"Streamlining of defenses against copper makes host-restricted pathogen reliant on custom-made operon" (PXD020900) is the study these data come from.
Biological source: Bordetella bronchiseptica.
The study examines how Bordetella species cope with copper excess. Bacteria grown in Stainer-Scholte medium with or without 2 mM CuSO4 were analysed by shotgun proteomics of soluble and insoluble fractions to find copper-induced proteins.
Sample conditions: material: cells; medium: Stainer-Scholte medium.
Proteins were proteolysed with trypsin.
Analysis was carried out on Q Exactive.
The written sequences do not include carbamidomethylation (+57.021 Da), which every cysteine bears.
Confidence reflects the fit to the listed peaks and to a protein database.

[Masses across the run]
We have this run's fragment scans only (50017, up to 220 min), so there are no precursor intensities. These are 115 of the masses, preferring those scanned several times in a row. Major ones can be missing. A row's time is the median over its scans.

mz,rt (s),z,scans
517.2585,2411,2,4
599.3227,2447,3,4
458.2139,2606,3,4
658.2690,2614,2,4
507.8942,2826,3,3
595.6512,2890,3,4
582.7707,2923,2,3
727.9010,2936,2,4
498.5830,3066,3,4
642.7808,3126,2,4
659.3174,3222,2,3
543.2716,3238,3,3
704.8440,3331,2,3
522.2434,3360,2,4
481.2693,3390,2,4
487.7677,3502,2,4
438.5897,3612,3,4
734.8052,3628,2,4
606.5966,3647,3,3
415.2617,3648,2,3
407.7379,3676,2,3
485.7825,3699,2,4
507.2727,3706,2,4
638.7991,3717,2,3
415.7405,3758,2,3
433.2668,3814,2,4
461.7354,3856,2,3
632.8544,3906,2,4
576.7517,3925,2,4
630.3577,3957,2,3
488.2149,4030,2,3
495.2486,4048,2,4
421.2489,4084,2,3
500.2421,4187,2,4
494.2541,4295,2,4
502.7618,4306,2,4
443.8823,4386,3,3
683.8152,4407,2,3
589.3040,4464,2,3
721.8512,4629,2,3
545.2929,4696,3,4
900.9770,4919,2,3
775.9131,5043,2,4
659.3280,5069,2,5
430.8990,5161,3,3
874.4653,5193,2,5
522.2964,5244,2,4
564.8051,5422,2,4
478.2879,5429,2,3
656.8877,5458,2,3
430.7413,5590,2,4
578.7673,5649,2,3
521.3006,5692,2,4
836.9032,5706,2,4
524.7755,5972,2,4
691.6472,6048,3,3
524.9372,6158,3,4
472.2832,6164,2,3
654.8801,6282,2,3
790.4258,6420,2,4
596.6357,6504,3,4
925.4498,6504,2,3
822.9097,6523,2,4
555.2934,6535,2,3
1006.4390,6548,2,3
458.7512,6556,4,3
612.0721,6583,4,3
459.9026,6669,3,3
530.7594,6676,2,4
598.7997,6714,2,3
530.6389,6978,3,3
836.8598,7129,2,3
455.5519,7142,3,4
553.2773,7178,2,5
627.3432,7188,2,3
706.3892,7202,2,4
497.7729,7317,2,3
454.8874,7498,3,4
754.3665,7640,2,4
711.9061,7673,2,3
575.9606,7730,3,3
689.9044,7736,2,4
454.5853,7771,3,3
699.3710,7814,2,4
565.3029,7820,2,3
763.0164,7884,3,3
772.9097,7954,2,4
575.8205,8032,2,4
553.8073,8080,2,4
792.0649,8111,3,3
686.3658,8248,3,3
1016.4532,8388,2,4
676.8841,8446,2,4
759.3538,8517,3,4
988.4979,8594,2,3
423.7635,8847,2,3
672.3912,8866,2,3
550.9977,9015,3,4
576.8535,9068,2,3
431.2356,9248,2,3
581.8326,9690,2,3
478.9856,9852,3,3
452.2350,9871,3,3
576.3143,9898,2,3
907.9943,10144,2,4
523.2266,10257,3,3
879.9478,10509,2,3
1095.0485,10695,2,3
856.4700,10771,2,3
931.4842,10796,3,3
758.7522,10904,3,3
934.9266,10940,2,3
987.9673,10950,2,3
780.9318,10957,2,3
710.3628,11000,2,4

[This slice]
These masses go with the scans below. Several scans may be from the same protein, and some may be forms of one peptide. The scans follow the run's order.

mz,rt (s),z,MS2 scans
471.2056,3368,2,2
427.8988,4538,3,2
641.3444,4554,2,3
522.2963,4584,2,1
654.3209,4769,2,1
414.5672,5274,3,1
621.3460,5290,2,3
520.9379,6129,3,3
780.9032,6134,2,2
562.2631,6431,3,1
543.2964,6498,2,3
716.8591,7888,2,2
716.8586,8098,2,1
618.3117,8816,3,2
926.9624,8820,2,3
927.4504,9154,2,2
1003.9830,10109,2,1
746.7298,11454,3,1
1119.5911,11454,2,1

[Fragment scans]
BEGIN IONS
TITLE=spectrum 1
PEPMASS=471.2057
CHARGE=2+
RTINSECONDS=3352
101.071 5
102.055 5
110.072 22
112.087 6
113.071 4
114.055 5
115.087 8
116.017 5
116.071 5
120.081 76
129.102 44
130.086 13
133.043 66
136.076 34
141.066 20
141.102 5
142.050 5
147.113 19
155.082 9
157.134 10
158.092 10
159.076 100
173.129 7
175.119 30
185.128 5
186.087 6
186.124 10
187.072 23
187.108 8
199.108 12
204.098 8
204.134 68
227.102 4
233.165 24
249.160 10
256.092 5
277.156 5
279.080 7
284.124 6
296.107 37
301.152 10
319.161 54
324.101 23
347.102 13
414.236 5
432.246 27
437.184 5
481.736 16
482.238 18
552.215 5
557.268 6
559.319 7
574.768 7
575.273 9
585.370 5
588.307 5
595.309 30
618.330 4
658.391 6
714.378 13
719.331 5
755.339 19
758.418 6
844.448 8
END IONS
Likeliest peptide: DACYIDGK
Assignment confidence: very high
From: Succinate-semialdehyde dehydrogenase [NAD(P)+] (L490_1587, A0ABR4RCX0)
Peak identities: {"129.102": "y1-H2O", "130.086": "y1-NH3", "133.043": "immonium C(cam)", "136.076": "immonium Y", "147.113": "y1", "159.076": "a2", "186.124": "y2-H2O", "187.072": "b2", "187.108": "y2-NH3", "204.134": "y2", "301.152": "y3-H2O", "319.161": "y3", "347.102": "b3", "414.236": "y4-H2O", "432.246": "y4", "437.184": "int. CYI", "552.215": "int. CYID", "595.309": "y5", "755.339": "y6"}

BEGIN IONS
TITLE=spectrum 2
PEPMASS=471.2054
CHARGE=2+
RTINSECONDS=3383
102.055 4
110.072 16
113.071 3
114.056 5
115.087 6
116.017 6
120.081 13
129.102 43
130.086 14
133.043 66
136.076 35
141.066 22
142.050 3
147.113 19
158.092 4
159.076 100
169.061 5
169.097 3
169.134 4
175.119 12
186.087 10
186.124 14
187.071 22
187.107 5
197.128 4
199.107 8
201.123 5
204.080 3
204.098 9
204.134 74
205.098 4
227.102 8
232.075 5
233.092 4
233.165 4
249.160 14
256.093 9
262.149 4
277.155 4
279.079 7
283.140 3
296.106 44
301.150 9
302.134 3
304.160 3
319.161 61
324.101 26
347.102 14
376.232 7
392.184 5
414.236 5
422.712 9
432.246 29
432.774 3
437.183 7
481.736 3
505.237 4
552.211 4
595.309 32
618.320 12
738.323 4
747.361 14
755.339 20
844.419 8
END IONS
The same precursor as scan 1. Shared peaks include scan 1's b2, b3, y1, y2, y3, y4, y5 and y6.
Likeliest peptide: DACYIDGK
Assignment confidence: very high
From: Succinate-semialdehyde dehydrogenase [NAD(P)+] (L490_1587, A0ABR4RCX0)
Peak identities: {"129.102": "y1-H2O", "130.086": "y1-NH3", "133.043": "immonium C(cam)", "136.076": "immonium Y", "147.113": "y1", "159.076": "a2", "169.061": "b2-H2O", "186.124": "y2-H2O", "187.071": "b2", "187.107": "y2-NH3", "204.080": "int. AC-CO", "204.134": "y2", "232.075": "int. AC", "249.160": "int. YI-CO", "277.155": "int. YI", "296.106": "int. CY-CO", "301.150": "y3-H2O", "302.134": "y3-NH3", "319.161": "y3", "324.101": "int. CY", "347.102": "b3", "392.184": "int. YID", "414.236": "y4-H2O", "432.246": "y4", "437.183": "int. CYI", "552.211": "int. CYID", "595.309": "y5", "755.339": "y6"}

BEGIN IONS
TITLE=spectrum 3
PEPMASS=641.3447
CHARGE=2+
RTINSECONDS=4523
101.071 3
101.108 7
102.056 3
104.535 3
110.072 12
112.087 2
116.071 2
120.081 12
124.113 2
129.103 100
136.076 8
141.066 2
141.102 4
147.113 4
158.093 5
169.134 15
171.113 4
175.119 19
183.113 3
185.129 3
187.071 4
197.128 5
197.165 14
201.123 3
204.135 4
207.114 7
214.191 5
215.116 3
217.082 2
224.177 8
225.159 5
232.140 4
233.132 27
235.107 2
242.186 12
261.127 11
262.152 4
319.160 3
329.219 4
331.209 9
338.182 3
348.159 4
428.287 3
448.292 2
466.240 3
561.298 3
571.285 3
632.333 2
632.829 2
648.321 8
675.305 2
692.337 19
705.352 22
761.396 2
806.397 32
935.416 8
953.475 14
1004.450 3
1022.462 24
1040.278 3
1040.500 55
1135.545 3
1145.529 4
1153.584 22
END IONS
Likeliest peptide: KLSFTGSTEVGR
Assignment confidence: very high
From: Succinate-semialdehyde dehydrogenase [NAD(P)+] (L490_1587, A0ABR4RCX0)
Peak identities: {"101.108": "a1", "102.056": "immonium E", "112.087": "immonium R-NH3", "120.081": "immonium F", "158.093": "y1-NH3", "175.119": "y1", "183.113": "int. LS-H2O", "201.123": "int. LS", "207.114": "int. SF-CO", "214.191": "a2", "215.116": "y2-NH3", "224.177": "b2-H2O", "225.159": "b2-NH3", "232.140": "y2", "235.107": "int. SF", "242.186": "b2", "329.219": "b3", "331.209": "y3", "561.298": "y5", "632.333": "precursor-H2O^2", "632.829": "precursor-NH3^2", "705.352": "y7", "806.397": "y8", "953.475": "y9", "1040.500": "y10", "1153.584": "y11"}
Another precursor seems to contribute: M[Oxidation]LSENPEQYR [z=2] - b2 261.127, y2 338.182, b3 348.159, y3 466.240, y5 692.337, y7 935.416, y9 1135.545

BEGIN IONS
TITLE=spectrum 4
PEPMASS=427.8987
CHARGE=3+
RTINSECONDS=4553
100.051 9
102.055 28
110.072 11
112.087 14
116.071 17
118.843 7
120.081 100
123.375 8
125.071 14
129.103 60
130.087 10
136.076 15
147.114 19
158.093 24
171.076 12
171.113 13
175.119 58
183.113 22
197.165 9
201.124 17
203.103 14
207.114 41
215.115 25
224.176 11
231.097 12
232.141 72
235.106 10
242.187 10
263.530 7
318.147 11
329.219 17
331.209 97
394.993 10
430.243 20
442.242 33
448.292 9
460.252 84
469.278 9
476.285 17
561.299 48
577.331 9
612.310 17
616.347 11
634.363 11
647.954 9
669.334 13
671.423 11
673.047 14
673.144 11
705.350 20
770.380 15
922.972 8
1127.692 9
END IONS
Same neutral mass as scan 3, at another charge. Recurring here: scan 3's b2, b3, y1, y2, y3, y5 and y7.
Likeliest peptide: KLSFTGSTEVGR
Assignment confidence: very high
From: Succinate-semialdehyde dehydrogenase [NAD(P)+] (L490_1587, A0ABR4RCX0)
Peak identities: {"102.055": "immonium E", "112.087": "immonium R-NH3", "120.081": "immonium F", "158.093": "y1-NH3", "175.119": "y1", "183.113": "int. LS-H2O", "201.124": "int. LS", "203.103": "int. TE-CO", "207.114": "int. SF-CO", "215.115": "y2-NH3", "224.176": "b2-H2O", "231.097": "int. TE", "232.141": "y2", "235.106": "int. SF", "242.187": "b2", "329.219": "b3", "331.209": "y3", "442.242": "y4-H2O", "448.292": "a4", "460.252": "y4", "476.285": "b4", "561.299": "y5", "577.331": "b5", "616.347": "b6-H2O", "634.363": "b6", "705.350": "y7"}

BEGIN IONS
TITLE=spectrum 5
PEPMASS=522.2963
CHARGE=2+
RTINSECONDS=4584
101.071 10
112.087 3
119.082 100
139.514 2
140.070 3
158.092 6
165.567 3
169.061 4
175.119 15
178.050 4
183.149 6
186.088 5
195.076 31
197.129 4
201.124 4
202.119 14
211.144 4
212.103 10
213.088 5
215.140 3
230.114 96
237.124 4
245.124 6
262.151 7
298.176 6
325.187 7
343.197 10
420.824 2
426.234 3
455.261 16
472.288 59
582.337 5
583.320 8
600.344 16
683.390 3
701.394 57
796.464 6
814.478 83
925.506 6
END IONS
Likeliest peptide: TQLTQPLSR
Assignment confidence: very high
From: Succinate-semialdehyde dehydrogenase [NAD(P)+] (L490_1587, A0ABR4RCX0)
Peak identities: {"101.071": "immonium Q", "112.087": "immonium R-NH3", "158.092": "y1-NH3", "175.119": "y1", "183.149": "int. PL-CO", "197.129": "int. LT-H2O", "201.124": "int. LS", "202.119": "a2", "211.144": "int. PL", "212.103": "b2-H2O", "213.088": "b2-NH3", "215.140": "int. LT", "230.114": "b2", "245.124": "y2-NH3", "262.151": "y2", "298.176": "int. PLS", "325.187": "b3-H2O", "343.197": "b3", "426.234": "b4-H2O", "455.261": "y4-NH3", "472.288": "y4", "582.337": "y5-H2O", "583.320": "y5-NH3", "600.344": "y5", "683.390": "y6-H2O", "701.394": "y6", "796.464": "y7-H2O", "814.478": "y7", "925.506": "y8-NH3"}

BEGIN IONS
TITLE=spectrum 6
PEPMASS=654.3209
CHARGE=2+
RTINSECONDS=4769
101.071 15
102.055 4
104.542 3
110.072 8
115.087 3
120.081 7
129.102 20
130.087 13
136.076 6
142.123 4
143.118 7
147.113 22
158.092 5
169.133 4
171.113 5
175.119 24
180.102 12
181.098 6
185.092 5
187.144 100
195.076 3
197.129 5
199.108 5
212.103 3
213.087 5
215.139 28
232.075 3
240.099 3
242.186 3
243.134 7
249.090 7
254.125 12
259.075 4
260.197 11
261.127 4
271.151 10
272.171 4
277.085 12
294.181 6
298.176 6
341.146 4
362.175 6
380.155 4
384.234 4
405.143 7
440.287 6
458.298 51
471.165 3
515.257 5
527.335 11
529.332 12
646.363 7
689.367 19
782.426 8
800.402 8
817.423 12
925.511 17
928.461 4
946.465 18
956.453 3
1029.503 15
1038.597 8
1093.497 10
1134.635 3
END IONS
Likeliest peptide: TLM[Oxidation]EQCAPTIK
Assignment confidence: very high
From: Succinate-semialdehyde dehydrogenase [NAD(P)+] (L490_1587, A0ABR4RCX0)
Peak identities: {"101.071": "immonium Q", "102.055": "immonium E", "129.102": "y1-H2O", "130.087": "y1-NH3", "147.113": "y1", "171.113": "int. PT-CO", "181.098": "int. PT-H2O", "187.144": "a2", "197.129": "b2-H2O", "199.108": "int. PT", "215.139": "b2", "232.075": "int. CA", "242.186": "y2-H2O", "249.090": "int. M[Oxidation]E-CO", "259.075": "int. M[Oxidation]E-H2O", "260.197": "y2", "261.127": "int. LM[Oxidation]", "277.085": "int. M[Oxidation]E", "298.176": "b3-CH4SO", "362.175": "b3", "405.143": "int. M[Oxidation]EQ", "440.287": "y4-H2O", "458.298": "y4", "529.332": "y5", "689.367": "y6", "800.402": "y7-NH3", "817.423": "y7", "928.461": "y8-H2O", "946.465": "y8", "1029.503": "y9-CH4SO", "1093.497": "y9"}
Another precursor seems to contribute: NRLPTAEPALAR [z=2] - y1 175.119, b2 271.151, b3 384.234, y9 925.511, y10 1038.597, b11 1134.635

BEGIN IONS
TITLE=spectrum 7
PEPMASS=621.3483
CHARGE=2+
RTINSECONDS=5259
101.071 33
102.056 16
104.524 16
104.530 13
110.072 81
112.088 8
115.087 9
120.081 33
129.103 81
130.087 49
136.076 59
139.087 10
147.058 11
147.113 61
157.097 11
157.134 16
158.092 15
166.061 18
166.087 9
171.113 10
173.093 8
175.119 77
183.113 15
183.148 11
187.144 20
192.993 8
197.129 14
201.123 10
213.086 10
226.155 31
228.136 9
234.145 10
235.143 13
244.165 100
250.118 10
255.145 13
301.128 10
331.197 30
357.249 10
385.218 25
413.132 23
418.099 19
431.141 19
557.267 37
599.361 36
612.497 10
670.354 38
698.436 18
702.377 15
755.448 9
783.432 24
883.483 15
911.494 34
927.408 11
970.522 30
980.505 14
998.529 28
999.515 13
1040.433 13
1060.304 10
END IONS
Likeliest peptide: RIDGDILQSPK
Assignment confidence: very high
From: Succinate-semialdehyde dehydrogenase [NAD(P)+] (L490_1587, A0ABR4RCX0)
Peak identities: {"101.071": "immonium Q", "112.088": "immonium R-NH3", "129.103": "y1-H2O", "130.087": "y1-NH3", "147.113": "y1", "226.155": "y2-H2O", "244.165": "y2", "331.197": "y3", "385.218": "b3", "557.267": "b5", "670.354": "b6", "783.432": "b7", "911.494": "b8", "980.505": "b9-H2O", "998.529": "b9"}

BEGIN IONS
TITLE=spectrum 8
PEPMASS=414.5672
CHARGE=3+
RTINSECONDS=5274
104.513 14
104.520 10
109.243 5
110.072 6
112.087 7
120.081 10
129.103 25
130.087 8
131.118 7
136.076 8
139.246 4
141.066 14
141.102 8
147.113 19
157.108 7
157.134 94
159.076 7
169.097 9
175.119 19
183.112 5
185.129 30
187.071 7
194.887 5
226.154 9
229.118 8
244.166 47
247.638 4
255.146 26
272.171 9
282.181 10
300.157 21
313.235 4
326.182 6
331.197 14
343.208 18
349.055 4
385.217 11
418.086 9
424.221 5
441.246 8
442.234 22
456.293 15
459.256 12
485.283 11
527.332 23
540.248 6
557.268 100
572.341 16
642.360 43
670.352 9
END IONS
The same neutral mass as scan 7, in a different charge state and at about the same time. The peaks in common include that scan's b3, b5, b6, y1, y2 and y3.
Likeliest peptide: RIDGDILQSPK
Assignment confidence: very high
From: Succinate-semialdehyde dehydrogenase [NAD(P)+] (L490_1587, A0ABR4RCX0)
Peak identities: {"112.087": "immonium R-NH3", "129.103": "y1-H2O", "130.087": "y1-NH3", "147.113": "y1", "226.154": "y2-H2O", "244.166": "y2", "331.197": "y3", "385.217": "b3", "441.246": "y4-H2O", "459.256": "y4", "557.268": "b5", "572.341": "y5", "642.360": "a6", "670.352": "b6"}

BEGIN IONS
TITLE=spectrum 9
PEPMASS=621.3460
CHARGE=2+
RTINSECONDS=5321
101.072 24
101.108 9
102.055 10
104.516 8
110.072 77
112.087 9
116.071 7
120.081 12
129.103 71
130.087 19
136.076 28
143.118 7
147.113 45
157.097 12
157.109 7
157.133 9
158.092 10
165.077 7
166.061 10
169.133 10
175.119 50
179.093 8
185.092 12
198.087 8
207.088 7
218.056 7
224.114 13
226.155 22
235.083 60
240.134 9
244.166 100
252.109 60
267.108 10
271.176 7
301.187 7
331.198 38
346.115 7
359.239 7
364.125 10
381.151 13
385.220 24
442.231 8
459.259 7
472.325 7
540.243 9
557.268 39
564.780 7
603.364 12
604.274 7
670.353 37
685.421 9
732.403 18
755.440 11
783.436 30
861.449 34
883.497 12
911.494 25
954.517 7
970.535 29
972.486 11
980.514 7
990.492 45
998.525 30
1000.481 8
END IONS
Same neutral mass as scan 8, at another charge. Recurring here: that scan's b3, b5, b6, y1, y2, y3 and y4.
Likeliest peptide: RIDGDILQSPK
Assignment confidence: very high
From: Succinate-semialdehyde dehydrogenase [NAD(P)+] (L490_1587, A0ABR4RCX0)
Peak identities: {"101.072": "immonium Q", "101.108": "immonium K", "112.087": "immonium R-NH3", "129.103": "y1-H2O", "130.087": "y1-NH3", "147.113": "y1", "226.155": "y2-H2O", "244.166": "y2", "331.198": "y3", "385.220": "b3", "442.231": "y4-NH3", "459.259": "y4", "540.243": "b5-NH3", "557.268": "b5", "670.353": "b6", "685.421": "y6", "755.440": "a7", "783.436": "b7", "883.497": "a8", "911.494": "b8", "970.535": "a9", "980.514": "b9-H2O", "998.525": "b9"}

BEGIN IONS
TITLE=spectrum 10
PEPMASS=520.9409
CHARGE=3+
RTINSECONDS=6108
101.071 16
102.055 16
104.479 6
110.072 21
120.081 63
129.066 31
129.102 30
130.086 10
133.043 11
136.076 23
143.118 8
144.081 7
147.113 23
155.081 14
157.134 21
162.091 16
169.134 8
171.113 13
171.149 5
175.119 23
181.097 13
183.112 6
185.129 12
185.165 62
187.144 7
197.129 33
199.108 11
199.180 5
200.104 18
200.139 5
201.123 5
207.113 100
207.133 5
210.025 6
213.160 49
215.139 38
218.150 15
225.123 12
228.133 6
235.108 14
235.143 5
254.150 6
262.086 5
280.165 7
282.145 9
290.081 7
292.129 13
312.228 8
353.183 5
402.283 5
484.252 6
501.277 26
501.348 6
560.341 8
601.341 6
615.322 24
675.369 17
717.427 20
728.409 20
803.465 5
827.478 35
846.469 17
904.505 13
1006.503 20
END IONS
Likeliest peptide: EIGAALCESEVVRK
Assignment confidence: high
From: Succinate-semialdehyde dehydrogenase [NAD(P)+] (L490_1587, A0ABR4RCX0)
Peak identities: {"102.055": "a1", "129.102": "y1-H2O", "130.086": "y1-NH3", "133.043": "immonium C(cam)", "147.113": "y1", "215.139": "a2", "225.123": "b2-H2O", "282.145": "b3-H2O", "353.183": "b4-H2O", "402.283": "y3", "501.348": "y4", "717.427": "y6", "846.469": "y7", "1006.503": "y8"}

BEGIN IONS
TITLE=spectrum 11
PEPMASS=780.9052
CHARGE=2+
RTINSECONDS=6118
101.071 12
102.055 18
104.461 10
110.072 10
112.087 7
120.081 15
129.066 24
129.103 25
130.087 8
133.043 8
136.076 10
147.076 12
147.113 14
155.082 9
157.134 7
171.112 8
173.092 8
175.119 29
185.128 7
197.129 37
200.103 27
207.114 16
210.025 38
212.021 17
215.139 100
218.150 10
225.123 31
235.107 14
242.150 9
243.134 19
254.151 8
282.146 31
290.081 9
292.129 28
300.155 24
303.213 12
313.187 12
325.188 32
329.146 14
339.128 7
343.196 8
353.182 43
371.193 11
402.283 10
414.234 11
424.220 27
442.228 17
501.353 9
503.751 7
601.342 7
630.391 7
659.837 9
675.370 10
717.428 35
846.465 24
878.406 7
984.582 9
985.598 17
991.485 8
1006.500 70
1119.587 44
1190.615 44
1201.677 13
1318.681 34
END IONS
Same neutral mass as scan 10, in a different charge state and at about the same time. The peaks in common include that scan's y1, y3, y4, y6, y7 and y8.
Likeliest peptide: EIGAALCESEVVRK
Assignment confidence: very high
From: Succinate-semialdehyde dehydrogenase [NAD(P)+] (L490_1587, A0ABR4RCX0)
Peak identities: {"101.071": "int. GA-CO", "102.055": "a1", "112.087": "immonium R-NH3", "129.066": "int. GA", "129.103": "y1-H2O", "130.087": "y1-NH3", "133.043": "immonium C(cam)", "147.113": "y1", "157.134": "int. AL-CO", "171.112": "int. IG", "185.128": "int. AL", "200.103": "int. GAA", "215.139": "a2", "225.123": "b2-H2O", "242.150": "int. IGA", "243.134": "b2", "282.146": "b3-H2O", "290.081": "int. CE", "300.155": "b3", "303.213": "y2", "313.187": "int. IGAA", "343.196": "a4", "353.182": "b4-H2O", "371.193": "b4", "402.283": "y3", "414.234": "a5", "424.220": "b5-H2O", "442.228": "b5", "501.353": "y4", "503.751": "y8^2", "630.391": "y5", "659.837": "y12^2", "717.428": "y6", "846.465": "y7", "1006.500": "y8", "1119.587": "y9", "1190.615": "y10", "1318.681": "y12"}

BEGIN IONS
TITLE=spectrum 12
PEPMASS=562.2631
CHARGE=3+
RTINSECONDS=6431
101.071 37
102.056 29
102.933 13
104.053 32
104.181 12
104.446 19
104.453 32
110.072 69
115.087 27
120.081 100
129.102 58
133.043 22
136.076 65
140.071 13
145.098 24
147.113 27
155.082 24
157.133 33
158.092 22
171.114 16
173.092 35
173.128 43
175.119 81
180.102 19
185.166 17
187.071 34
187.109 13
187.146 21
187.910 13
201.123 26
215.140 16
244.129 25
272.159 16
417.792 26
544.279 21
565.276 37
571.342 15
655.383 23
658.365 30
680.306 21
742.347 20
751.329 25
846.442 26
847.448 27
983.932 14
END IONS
Likeliest peptide: no peptide assigned

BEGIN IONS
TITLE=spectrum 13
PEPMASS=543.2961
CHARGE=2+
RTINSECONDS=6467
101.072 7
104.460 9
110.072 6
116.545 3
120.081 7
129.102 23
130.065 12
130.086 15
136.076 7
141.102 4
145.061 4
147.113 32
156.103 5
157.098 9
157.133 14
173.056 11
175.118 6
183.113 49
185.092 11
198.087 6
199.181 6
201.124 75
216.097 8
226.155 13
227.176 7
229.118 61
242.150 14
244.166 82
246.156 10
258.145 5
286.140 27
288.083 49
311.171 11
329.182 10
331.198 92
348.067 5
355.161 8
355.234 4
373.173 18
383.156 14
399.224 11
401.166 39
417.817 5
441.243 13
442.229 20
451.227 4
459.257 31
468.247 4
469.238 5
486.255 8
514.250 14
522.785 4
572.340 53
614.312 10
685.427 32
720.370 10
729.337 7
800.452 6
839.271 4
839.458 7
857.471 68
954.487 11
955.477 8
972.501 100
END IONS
Relative to scan 9, the neutral mass is about 156.10 Da lighter. The peaks in common include scan 9's y1, y2, y3, y4 and y6. Shifted by that mass: that scan's b3 to 229.118 (b2 here), b5 to 401.166 (b4 here), b6 to 514.250 (b5 here).
Likeliest peptide: IDGDILQSPK
Assignment confidence: very high
From: Succinate-semialdehyde dehydrogenase [NAD(P)+] (L490_1587, A0ABR4RCX0)
Peak identities: {"101.072": "immonium Q", "129.102": "y1-H2O", "130.086": "y1-NH3", "145.061": "int. DG-CO", "147.113": "y1", "157.098": "int. SP-CO", "173.056": "int. DG", "185.092": "int. SP", "198.087": "int. QS-H2O", "199.181": "int. IL-CO", "201.124": "a2", "216.097": "int. QS", "226.155": "y2-H2O", "227.176": "int. IL", "229.118": "b2", "242.150": "int. LQ", "244.166": "y2", "258.145": "a3", "286.140": "b3", "288.083": "int. DGD", "311.171": "int. LQS-H2O", "329.182": "int. LQS", "331.198": "y3", "355.234": "int. ILQ", "373.173": "a4", "383.156": "b4-H2O", "399.224": "int. GDIL", "401.166": "b4", "441.243": "y4-H2O", "442.229": "y4-NH3", "459.257": "y4", "486.255": "a5", "514.250": "b5", "572.340": "y5", "685.427": "y6", "800.452": "y7", "839.458": "y8-H2O", "857.471": "y8", "954.487": "y9-H2O", "955.477": "y9-NH3", "972.501": "y9"}

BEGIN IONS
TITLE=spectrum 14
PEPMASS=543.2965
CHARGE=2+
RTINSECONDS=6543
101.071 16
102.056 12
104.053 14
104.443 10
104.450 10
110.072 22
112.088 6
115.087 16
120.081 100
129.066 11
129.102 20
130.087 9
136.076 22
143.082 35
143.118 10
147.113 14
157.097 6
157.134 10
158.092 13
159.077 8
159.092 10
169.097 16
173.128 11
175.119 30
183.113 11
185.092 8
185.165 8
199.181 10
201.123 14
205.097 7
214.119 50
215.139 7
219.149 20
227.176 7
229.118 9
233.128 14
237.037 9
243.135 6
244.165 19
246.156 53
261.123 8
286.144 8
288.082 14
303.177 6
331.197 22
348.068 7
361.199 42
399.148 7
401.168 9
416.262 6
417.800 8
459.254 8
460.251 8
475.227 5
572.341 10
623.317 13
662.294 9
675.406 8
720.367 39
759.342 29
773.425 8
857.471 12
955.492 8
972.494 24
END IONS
The same precursor as scan 13. The peaks in common include that scan's b4, y1, y2, y3, y4, y5, y8 and y9.
Likeliest peptide: IDGDILQSPK
Assignment confidence: very high
From: Succinate-semialdehyde dehydrogenase [NAD(P)+] (L490_1587, A0ABR4RCX0)
Peak identities: {"101.071": "immonium Q", "129.102": "y1-H2O", "130.087": "y1-NH3", "147.113": "y1", "201.123": "a2", "229.118": "b2", "244.165": "y2", "286.144": "b3", "331.197": "y3", "401.168": "b4", "459.254": "y4", "572.341": "y5", "857.471": "y8", "972.494": "y9"}

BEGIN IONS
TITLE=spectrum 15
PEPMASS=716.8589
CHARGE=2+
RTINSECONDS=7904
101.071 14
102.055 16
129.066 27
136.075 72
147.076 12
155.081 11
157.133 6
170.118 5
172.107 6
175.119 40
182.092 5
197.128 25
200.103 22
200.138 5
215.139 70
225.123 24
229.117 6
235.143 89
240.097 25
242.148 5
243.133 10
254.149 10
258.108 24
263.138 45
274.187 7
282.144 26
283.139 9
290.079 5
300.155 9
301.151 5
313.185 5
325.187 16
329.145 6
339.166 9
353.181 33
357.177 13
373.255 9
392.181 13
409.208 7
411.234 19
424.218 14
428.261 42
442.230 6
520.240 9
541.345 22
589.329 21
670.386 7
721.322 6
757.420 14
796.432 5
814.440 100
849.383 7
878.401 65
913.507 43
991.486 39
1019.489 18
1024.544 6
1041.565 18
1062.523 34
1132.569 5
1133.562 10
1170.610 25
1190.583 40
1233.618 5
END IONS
Compared with scan 11, the neutral mass is about 128.09 Da lighter. Shared peaks include that scan's b2, b3 and b5. Moved by the same mass: scan 11's y2 to 175.119 (y1 here), y3 to 274.187 (y2 here), y4 to 373.255 (y3 here), y6 to 589.329 (y5 here), y8 to 878.401 (y7 here).
Likeliest peptide: EIGAALCESEVVR
Assignment confidence: very high
From: Succinate-semialdehyde dehydrogenase [NAD(P)+] (L490_1587, A0ABR4RCX0)
Peak identities: {"102.055": "a1", "175.119": "y1", "200.103": "int. GAA", "215.139": "a2", "225.123": "b2-H2O", "242.148": "int. IGA", "243.133": "b2", "274.187": "y2", "282.144": "b3-H2O", "300.155": "b3", "313.185": "int. IGAA", "353.181": "b4-H2O", "373.255": "y3", "424.218": "b5-H2O", "442.230": "b5", "589.329": "y5", "878.401": "y7", "991.486": "y8", "1062.523": "y9", "1133.562": "y10", "1190.583": "y11"}
Another precursor seems to contribute: YVEQVGSELPGVR [z=2] - b2 263.138, b3 392.181, y4 428.261, b4 520.240, y5 541.345, y6 670.386, y7 757.420, y8 814.440, y9 913.507, y10 1041.565, y11 1170.610

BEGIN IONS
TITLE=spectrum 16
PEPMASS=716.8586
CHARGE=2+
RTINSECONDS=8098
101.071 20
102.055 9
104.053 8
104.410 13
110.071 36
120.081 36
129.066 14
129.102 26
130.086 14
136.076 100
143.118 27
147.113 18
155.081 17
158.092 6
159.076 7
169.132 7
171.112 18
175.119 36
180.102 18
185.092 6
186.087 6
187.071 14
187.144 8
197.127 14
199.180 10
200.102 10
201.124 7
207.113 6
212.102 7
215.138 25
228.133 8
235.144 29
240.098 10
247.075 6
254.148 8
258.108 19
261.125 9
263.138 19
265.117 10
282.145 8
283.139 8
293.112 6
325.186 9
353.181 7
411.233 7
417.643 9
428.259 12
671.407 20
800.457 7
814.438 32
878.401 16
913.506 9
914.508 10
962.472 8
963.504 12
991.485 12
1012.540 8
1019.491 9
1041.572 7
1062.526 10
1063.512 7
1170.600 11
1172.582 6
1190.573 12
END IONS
The same precursor as scan 15, but 3 min later. The peaks in common include scan 15's y1, y7, y8, y9 and y11.
Likeliest peptide: EIGAALCESEVVR
Assignment confidence: high
From: Succinate-semialdehyde dehydrogenase [NAD(P)+] (L490_1587, A0ABR4RCX0)
Peak identities: {"102.055": "a1", "158.092": "y1-NH3", "175.119": "y1", "215.138": "a2", "282.145": "b3-H2O", "353.181": "b4-H2O", "878.401": "y7", "991.485": "y8", "1062.526": "y9", "1190.573": "y11"}

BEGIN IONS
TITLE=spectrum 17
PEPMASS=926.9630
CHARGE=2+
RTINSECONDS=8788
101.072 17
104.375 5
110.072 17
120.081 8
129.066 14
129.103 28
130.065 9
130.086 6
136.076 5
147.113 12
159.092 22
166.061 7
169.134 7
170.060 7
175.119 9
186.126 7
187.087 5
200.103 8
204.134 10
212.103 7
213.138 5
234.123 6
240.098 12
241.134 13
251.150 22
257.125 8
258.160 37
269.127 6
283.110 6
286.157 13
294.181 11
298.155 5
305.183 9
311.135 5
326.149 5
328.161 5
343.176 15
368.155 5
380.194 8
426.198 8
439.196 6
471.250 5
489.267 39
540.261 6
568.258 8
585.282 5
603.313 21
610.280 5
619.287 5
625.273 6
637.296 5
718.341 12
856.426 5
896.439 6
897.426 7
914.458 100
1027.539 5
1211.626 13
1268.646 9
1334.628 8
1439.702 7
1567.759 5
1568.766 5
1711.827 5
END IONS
Likeliest peptide: WVGAGNGPSIPVDNPSTGK
Assignment confidence: very high
From: Succinate-semialdehyde dehydrogenase [NAD(P)+] (L490_1587, A0ABR4RCX0)
Peak identities: {"101.072": "int. GA-CO", "129.066": "int. GA", "129.103": "y1-H2O", "130.086": "y1-NH3", "147.113": "y1", "159.092": "immonium W", "204.134": "y2", "212.103": "int. NP", "258.160": "a2", "286.157": "b2", "305.183": "y3", "343.176": "b3", "426.198": "int. PVDN", "471.250": "y5-H2O", "489.267": "y5", "568.258": "b6-NH3", "585.282": "b6", "603.313": "y6", "610.280": "int. PVDNPS", "625.273": "b7-NH3", "718.341": "y7", "896.439": "y9-H2O", "897.426": "y9-NH3", "914.458": "y9", "1027.539": "y10", "1211.626": "y12", "1268.646": "y13", "1439.702": "y15", "1567.759": "y17", "1568.766": "y17 M+1"}

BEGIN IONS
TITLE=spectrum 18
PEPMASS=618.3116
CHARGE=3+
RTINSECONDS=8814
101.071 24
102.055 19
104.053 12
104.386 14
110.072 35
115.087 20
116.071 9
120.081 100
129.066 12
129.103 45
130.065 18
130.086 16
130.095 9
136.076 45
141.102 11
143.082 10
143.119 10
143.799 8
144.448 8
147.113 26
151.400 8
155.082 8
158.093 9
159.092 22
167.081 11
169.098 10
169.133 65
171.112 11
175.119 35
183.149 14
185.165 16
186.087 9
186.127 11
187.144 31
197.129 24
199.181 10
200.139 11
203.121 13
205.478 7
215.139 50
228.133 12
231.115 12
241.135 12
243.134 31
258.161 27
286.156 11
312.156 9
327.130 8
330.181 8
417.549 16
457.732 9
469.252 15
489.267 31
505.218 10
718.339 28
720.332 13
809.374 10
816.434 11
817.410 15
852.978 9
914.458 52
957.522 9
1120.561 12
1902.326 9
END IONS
Same neutral mass as scan 17, in a different charge state and at about the same time. The peaks in common include that scan's b2, y1, y5, y7 and y9.
Likeliest peptide: WVGAGNGPSIPVDNPSTGK
Assignment confidence: high
From: Succinate-semialdehyde dehydrogenase [NAD(P)+] (L490_1587, A0ABR4RCX0)
Peak identities: {"129.103": "y1-H2O", "130.086": "y1-NH3", "147.113": "y1", "159.092": "immonium W", "258.161": "a2", "286.156": "b2", "457.732": "y9^2", "489.267": "y5", "718.339": "y7", "817.410": "y8", "914.458": "y9"}

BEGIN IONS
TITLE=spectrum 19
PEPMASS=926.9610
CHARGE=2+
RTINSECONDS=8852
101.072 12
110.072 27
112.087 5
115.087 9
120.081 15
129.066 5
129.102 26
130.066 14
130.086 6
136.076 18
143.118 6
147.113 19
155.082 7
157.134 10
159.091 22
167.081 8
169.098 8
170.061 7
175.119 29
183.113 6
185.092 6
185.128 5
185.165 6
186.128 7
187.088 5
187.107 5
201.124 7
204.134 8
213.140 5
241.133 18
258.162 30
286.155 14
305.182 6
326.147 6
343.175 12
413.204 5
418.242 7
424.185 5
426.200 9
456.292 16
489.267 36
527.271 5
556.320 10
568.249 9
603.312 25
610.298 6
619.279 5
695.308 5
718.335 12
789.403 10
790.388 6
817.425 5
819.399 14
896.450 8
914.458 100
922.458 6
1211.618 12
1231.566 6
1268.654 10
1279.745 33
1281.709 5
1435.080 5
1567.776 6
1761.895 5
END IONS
The same precursor as scan 17. The peaks in common include that scan's y3, y5, y6, y7, y9, y12, y13 and y17.
Likeliest peptide: WVGAGNGPSIPVDNPSTGK
Assignment confidence: very high
From: Succinate-semialdehyde dehydrogenase [NAD(P)+] (L490_1587, A0ABR4RCX0)
Peak identities: {"101.072": "int. GA-CO", "129.066": "int. GA", "129.102": "y1-H2O", "130.086": "y1-NH3", "147.113": "y1", "155.082": "int. GP", "159.091": "immonium W", "167.081": "int. PS-H2O", "183.113": "int. SI-H2O", "185.092": "int. PS", "187.107": "y2-NH3", "201.124": "int. SI", "204.134": "y2", "258.162": "a2", "286.155": "b2", "305.182": "y3", "326.147": "int. GNGP", "343.175": "b3", "426.200": "int. PVDN", "489.267": "y5", "568.249": "b6-NH3", "603.312": "y6", "718.335": "y7", "896.450": "y9-H2O", "914.458": "y9", "1211.618": "y12", "1268.654": "y13", "1567.776": "y17"}

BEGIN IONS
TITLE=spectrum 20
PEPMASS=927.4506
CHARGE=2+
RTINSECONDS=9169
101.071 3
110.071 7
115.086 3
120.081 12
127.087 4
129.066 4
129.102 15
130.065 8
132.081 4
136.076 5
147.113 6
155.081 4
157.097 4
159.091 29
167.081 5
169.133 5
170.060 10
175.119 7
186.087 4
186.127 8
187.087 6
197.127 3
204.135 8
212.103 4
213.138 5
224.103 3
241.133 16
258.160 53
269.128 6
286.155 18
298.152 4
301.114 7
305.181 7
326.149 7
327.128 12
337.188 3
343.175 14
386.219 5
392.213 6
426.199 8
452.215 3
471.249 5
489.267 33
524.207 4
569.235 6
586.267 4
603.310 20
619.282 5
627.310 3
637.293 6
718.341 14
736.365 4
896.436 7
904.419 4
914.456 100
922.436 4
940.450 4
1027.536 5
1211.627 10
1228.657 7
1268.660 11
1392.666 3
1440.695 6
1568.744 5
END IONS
Against scan 18, the neutral mass is about 0.97 Da heavier. The peaks in common include scan 18's b2, y1, y5, y7 and y9.
Likeliest peptide: WVGAGN[Deamidated]GPSIPVDNPSTGK
Assignment confidence: very high
From: Succinate-semialdehyde dehydrogenase [NAD(P)+] (L490_1587, A0ABR4RCX0)
Peak identities: {"101.071": "int. GA-CO", "127.087": "int. GP-CO", "129.066": "int. GA", "129.102": "y1-H2O", "147.113": "y1", "155.081": "int. GP", "157.097": "int. VG", "159.091": "immonium W", "169.133": "int. PV-CO", "186.087": "int. GAG", "197.127": "int. PV", "204.135": "y2", "212.103": "int. NP", "258.160": "a2", "286.155": "b2", "301.114": "int. GAGN[Deamidated]", "305.181": "y3", "327.128": "int. DNP", "343.175": "b3", "392.213": "y4", "426.199": "int. PVDN", "489.267": "y5", "569.235": "b6-NH3", "586.267": "b6", "603.310": "y6", "718.341": "y7", "896.436": "y9-H2O", "914.456": "y9", "922.436": "b10-H2O", "940.450": "b10", "1027.536": "y10", "1211.627": "y12", "1268.660": "y13", "1440.695": "y15", "1568.744": "y17"}

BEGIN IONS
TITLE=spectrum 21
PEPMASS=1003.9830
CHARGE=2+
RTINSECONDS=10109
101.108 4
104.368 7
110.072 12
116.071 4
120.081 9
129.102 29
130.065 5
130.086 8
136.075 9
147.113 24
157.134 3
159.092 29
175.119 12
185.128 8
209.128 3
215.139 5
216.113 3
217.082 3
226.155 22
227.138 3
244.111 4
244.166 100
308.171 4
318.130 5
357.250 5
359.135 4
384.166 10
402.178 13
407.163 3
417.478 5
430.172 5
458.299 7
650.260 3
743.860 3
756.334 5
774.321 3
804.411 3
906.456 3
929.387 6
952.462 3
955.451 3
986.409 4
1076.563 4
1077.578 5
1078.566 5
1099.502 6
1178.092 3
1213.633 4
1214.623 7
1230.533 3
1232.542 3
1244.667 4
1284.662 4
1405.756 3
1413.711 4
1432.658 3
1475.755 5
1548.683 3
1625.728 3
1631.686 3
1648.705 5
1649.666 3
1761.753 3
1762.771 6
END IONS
Likeliest peptide: no peptide assigned

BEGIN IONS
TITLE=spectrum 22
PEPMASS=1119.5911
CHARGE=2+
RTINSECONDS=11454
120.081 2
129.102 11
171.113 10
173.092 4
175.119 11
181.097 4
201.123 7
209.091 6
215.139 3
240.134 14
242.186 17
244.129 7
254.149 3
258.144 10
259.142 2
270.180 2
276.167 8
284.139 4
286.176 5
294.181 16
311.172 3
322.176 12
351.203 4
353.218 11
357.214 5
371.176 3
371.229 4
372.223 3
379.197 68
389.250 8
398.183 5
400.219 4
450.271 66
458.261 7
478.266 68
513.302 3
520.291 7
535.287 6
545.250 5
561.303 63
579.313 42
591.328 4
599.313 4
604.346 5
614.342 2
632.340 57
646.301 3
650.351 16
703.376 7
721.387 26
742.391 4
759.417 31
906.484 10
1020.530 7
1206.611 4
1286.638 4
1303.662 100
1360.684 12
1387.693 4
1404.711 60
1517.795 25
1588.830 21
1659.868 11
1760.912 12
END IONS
Likeliest peptide: [Gln->pyro-Glu]-QPIGVTAAITPWNFPAAMITR
Assignment confidence: very high
From: Succinate-semialdehyde dehydrogenase [NAD(P)+] (L490_1587, A0ABR4RCX0)
Peak identities: {"120.081": "immonium F", "171.113": "int. IG", "173.092": "int. TA", "175.119": "y1", "181.097": "a2", "201.123": "int. VT", "209.091": "b2", "215.139": "int. IT", "240.134": "int. PAA", "244.129": "int. TAA", "258.144": "int. GVT", "259.142": "y2-NH3", "270.180": "int. IGV", "276.167": "y2", "284.139": "int. PW", "286.176": "int. AIT", "294.181": "a3", "322.176": "b3", "351.203": "a4", "357.214": "int. TAAI", "371.176": "int. PAAM", "371.229": "int. IGVT", "372.223": "y3-NH3", "379.197": "b4", "389.250": "y3", "398.183": "int. PWN", "450.271": "a5", "478.266": "b5", "520.291": "y4", "545.250": "int. PWNF", "561.303": "b6-H2O", "579.313": "b6", "591.328": "y5", "632.340": "b7-H2O", "650.351": "b7", "703.376": "b8-H2O", "721.387": "b8", "742.391": "y7-NH3", "759.417": "y7", "906.484": "y8", "1020.530": "y9", "1206.611": "y10", "1286.638": "y11-NH3", "1303.662": "y11", "1387.693": "y12-NH3", "1404.711": "y12", "1517.795": "y13", "1588.830": "y14", "1659.868": "y15", "1760.912": "y16"}

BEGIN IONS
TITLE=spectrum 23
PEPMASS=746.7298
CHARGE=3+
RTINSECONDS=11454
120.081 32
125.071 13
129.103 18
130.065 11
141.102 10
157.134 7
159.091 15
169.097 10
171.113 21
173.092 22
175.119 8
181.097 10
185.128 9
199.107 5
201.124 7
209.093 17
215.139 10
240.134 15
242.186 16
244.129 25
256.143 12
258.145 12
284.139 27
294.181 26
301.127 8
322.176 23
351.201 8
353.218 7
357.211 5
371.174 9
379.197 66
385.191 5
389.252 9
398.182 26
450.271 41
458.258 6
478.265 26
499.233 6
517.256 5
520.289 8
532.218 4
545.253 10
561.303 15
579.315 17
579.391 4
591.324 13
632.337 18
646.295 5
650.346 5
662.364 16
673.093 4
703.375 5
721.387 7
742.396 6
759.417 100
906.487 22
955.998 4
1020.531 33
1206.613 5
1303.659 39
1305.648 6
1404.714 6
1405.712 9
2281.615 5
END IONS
The same neutral mass as scan 22, at another charge and at about the same time. Recurring here: scan 22's y4, y5, y7, y8, y9, y10, y11 and y12.
Likeliest peptide: [Gln->pyro-Glu]-QPIGVTAAITPWNFPAAMITR
Assignment confidence: very high
From: Succinate-semialdehyde dehydrogenase [NAD(P)+] (L490_1587, A0ABR4RCX0)
Peak identities: {"120.081": "immonium F", "141.102": "int. PA-CO", "157.134": "int. AI-CO", "159.091": "immonium W", "169.097": "int. PA", "171.113": "int. IG", "173.092": "int. TA", "175.119": "y1", "181.097": "a2", "185.128": "int. AI", "199.107": "int. TP", "201.124": "int. VT", "209.093": "b2", "215.139": "int. IT", "240.134": "int. PAA", "244.129": "int. TAA", "256.143": "int. PW-CO", "258.145": "int. GVT", "284.139": "int. PW", "294.181": "a3", "301.127": "int. WN", "322.176": "b3", "351.201": "a4", "357.211": "int. TAAI", "371.174": "int. PAAM", "379.197": "b4", "389.252": "y3", "398.182": "int. PWN", "450.271": "a5", "478.265": "b5", "499.233": "int. TPWN", "520.289": "y4", "545.253": "int. PWNF", "561.303": "b6-H2O", "579.315": "b6", "591.324": "y5", "632.337": "b7-H2O", "650.346": "b7", "662.364": "y6", "703.375": "b8-H2O", "721.387": "b8", "742.396": "y7-NH3", "759.417": "y7", "906.487": "y8", "1020.531": "y9", "1206.613": "y10", "1303.659": "y11", "1404.714": "y12", "1405.712": "y12 M+1"}

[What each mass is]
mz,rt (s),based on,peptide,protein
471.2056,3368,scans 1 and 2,DACYIDGK,Succinate-semialdehyde dehydrogenase [NAD(P)+] (A0ABR4RCX0)
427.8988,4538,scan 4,KLSFTGSTEVGR,Succinate-semialdehyde dehydrogenase [NAD(P)+] (A0ABR4RCX0)
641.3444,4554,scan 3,KLSFTGSTEVGR,Succinate-semialdehyde dehydrogenase [NAD(P)+] (A0ABR4RCX0)
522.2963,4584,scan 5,TQLTQPLSR,Succinate-semialdehyde dehydrogenase [NAD(P)+] (A0ABR4RCX0)
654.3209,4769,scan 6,TLM[Oxidation]EQCAPTIK,Succinate-semialdehyde dehydrogenase [NAD(P)+] (A0ABR4RCX0)
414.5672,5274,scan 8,RIDGDILQSPK,Succinate-semialdehyde dehydrogenase [NAD(P)+] (A0ABR4RCX0)
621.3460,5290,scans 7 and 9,RIDGDILQSPK,Succinate-semialdehyde dehydrogenase [NAD(P)+] (A0ABR4RCX0)
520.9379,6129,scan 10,EIGAALCESEVVRK,Succinate-semialdehyde dehydrogenase [NAD(P)+] (A0ABR4RCX0)
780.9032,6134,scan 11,EIGAALCESEVVRK,Succinate-semialdehyde dehydrogenase [NAD(P)+] (A0ABR4RCX0)
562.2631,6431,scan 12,no label,-
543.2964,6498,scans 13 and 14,IDGDILQSPK,Succinate-semialdehyde dehydrogenase [NAD(P)+] (A0ABR4RCX0)
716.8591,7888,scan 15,EIGAALCESEVVR,Succinate-semialdehyde dehydrogenase [NAD(P)+] (A0ABR4RCX0)
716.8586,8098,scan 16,EIGAALCESEVVR,Succinate-semialdehyde dehydrogenase [NAD(P)+] (A0ABR4RCX0)
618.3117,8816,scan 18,WVGAGNGPSIPVDNPSTGK,Succinate-semialdehyde dehydrogenase [NAD(P)+] (A0ABR4RCX0)
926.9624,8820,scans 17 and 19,WVGAGNGPSIPVDNPSTGK,Succinate-semialdehyde dehydrogenase [NAD(P)+] (A0ABR4RCX0)
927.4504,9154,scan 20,WVGAGN[Deamidated]GPSIPVDNPSTGK,Succinate-semialdehyde dehydrogenase [NAD(P)+] (A0ABR4RCX0)
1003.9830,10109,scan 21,no label,-
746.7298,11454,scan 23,[Gln->pyro-Glu]-QPIGVTAAITPWNFPAAMITR,Succinate-semialdehyde dehydrogenase [NAD(P)+] (A0ABR4RCX0)
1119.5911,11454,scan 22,[Gln->pyro-Glu]-QPIGVTAAITPWNFPAAMITR,Succinate-semialdehyde dehydrogenase [NAD(P)+] (A0ABR4RCX0)

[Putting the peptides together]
- Scans 1, 2, 3, 4, 5, 6, 7, 8, 9, 10, 11, 13, 14, 15, 16, 17, 18, 19, 20, 22 and 23: 10 peptides of Succinate-semialdehyde dehydrogenase [NAD(P)+] (L490_1587, A0ABR4RCX0). These scans cover residues 2-10, 16-42, 130-140, 150-170 and 220-255 of its 489 residues.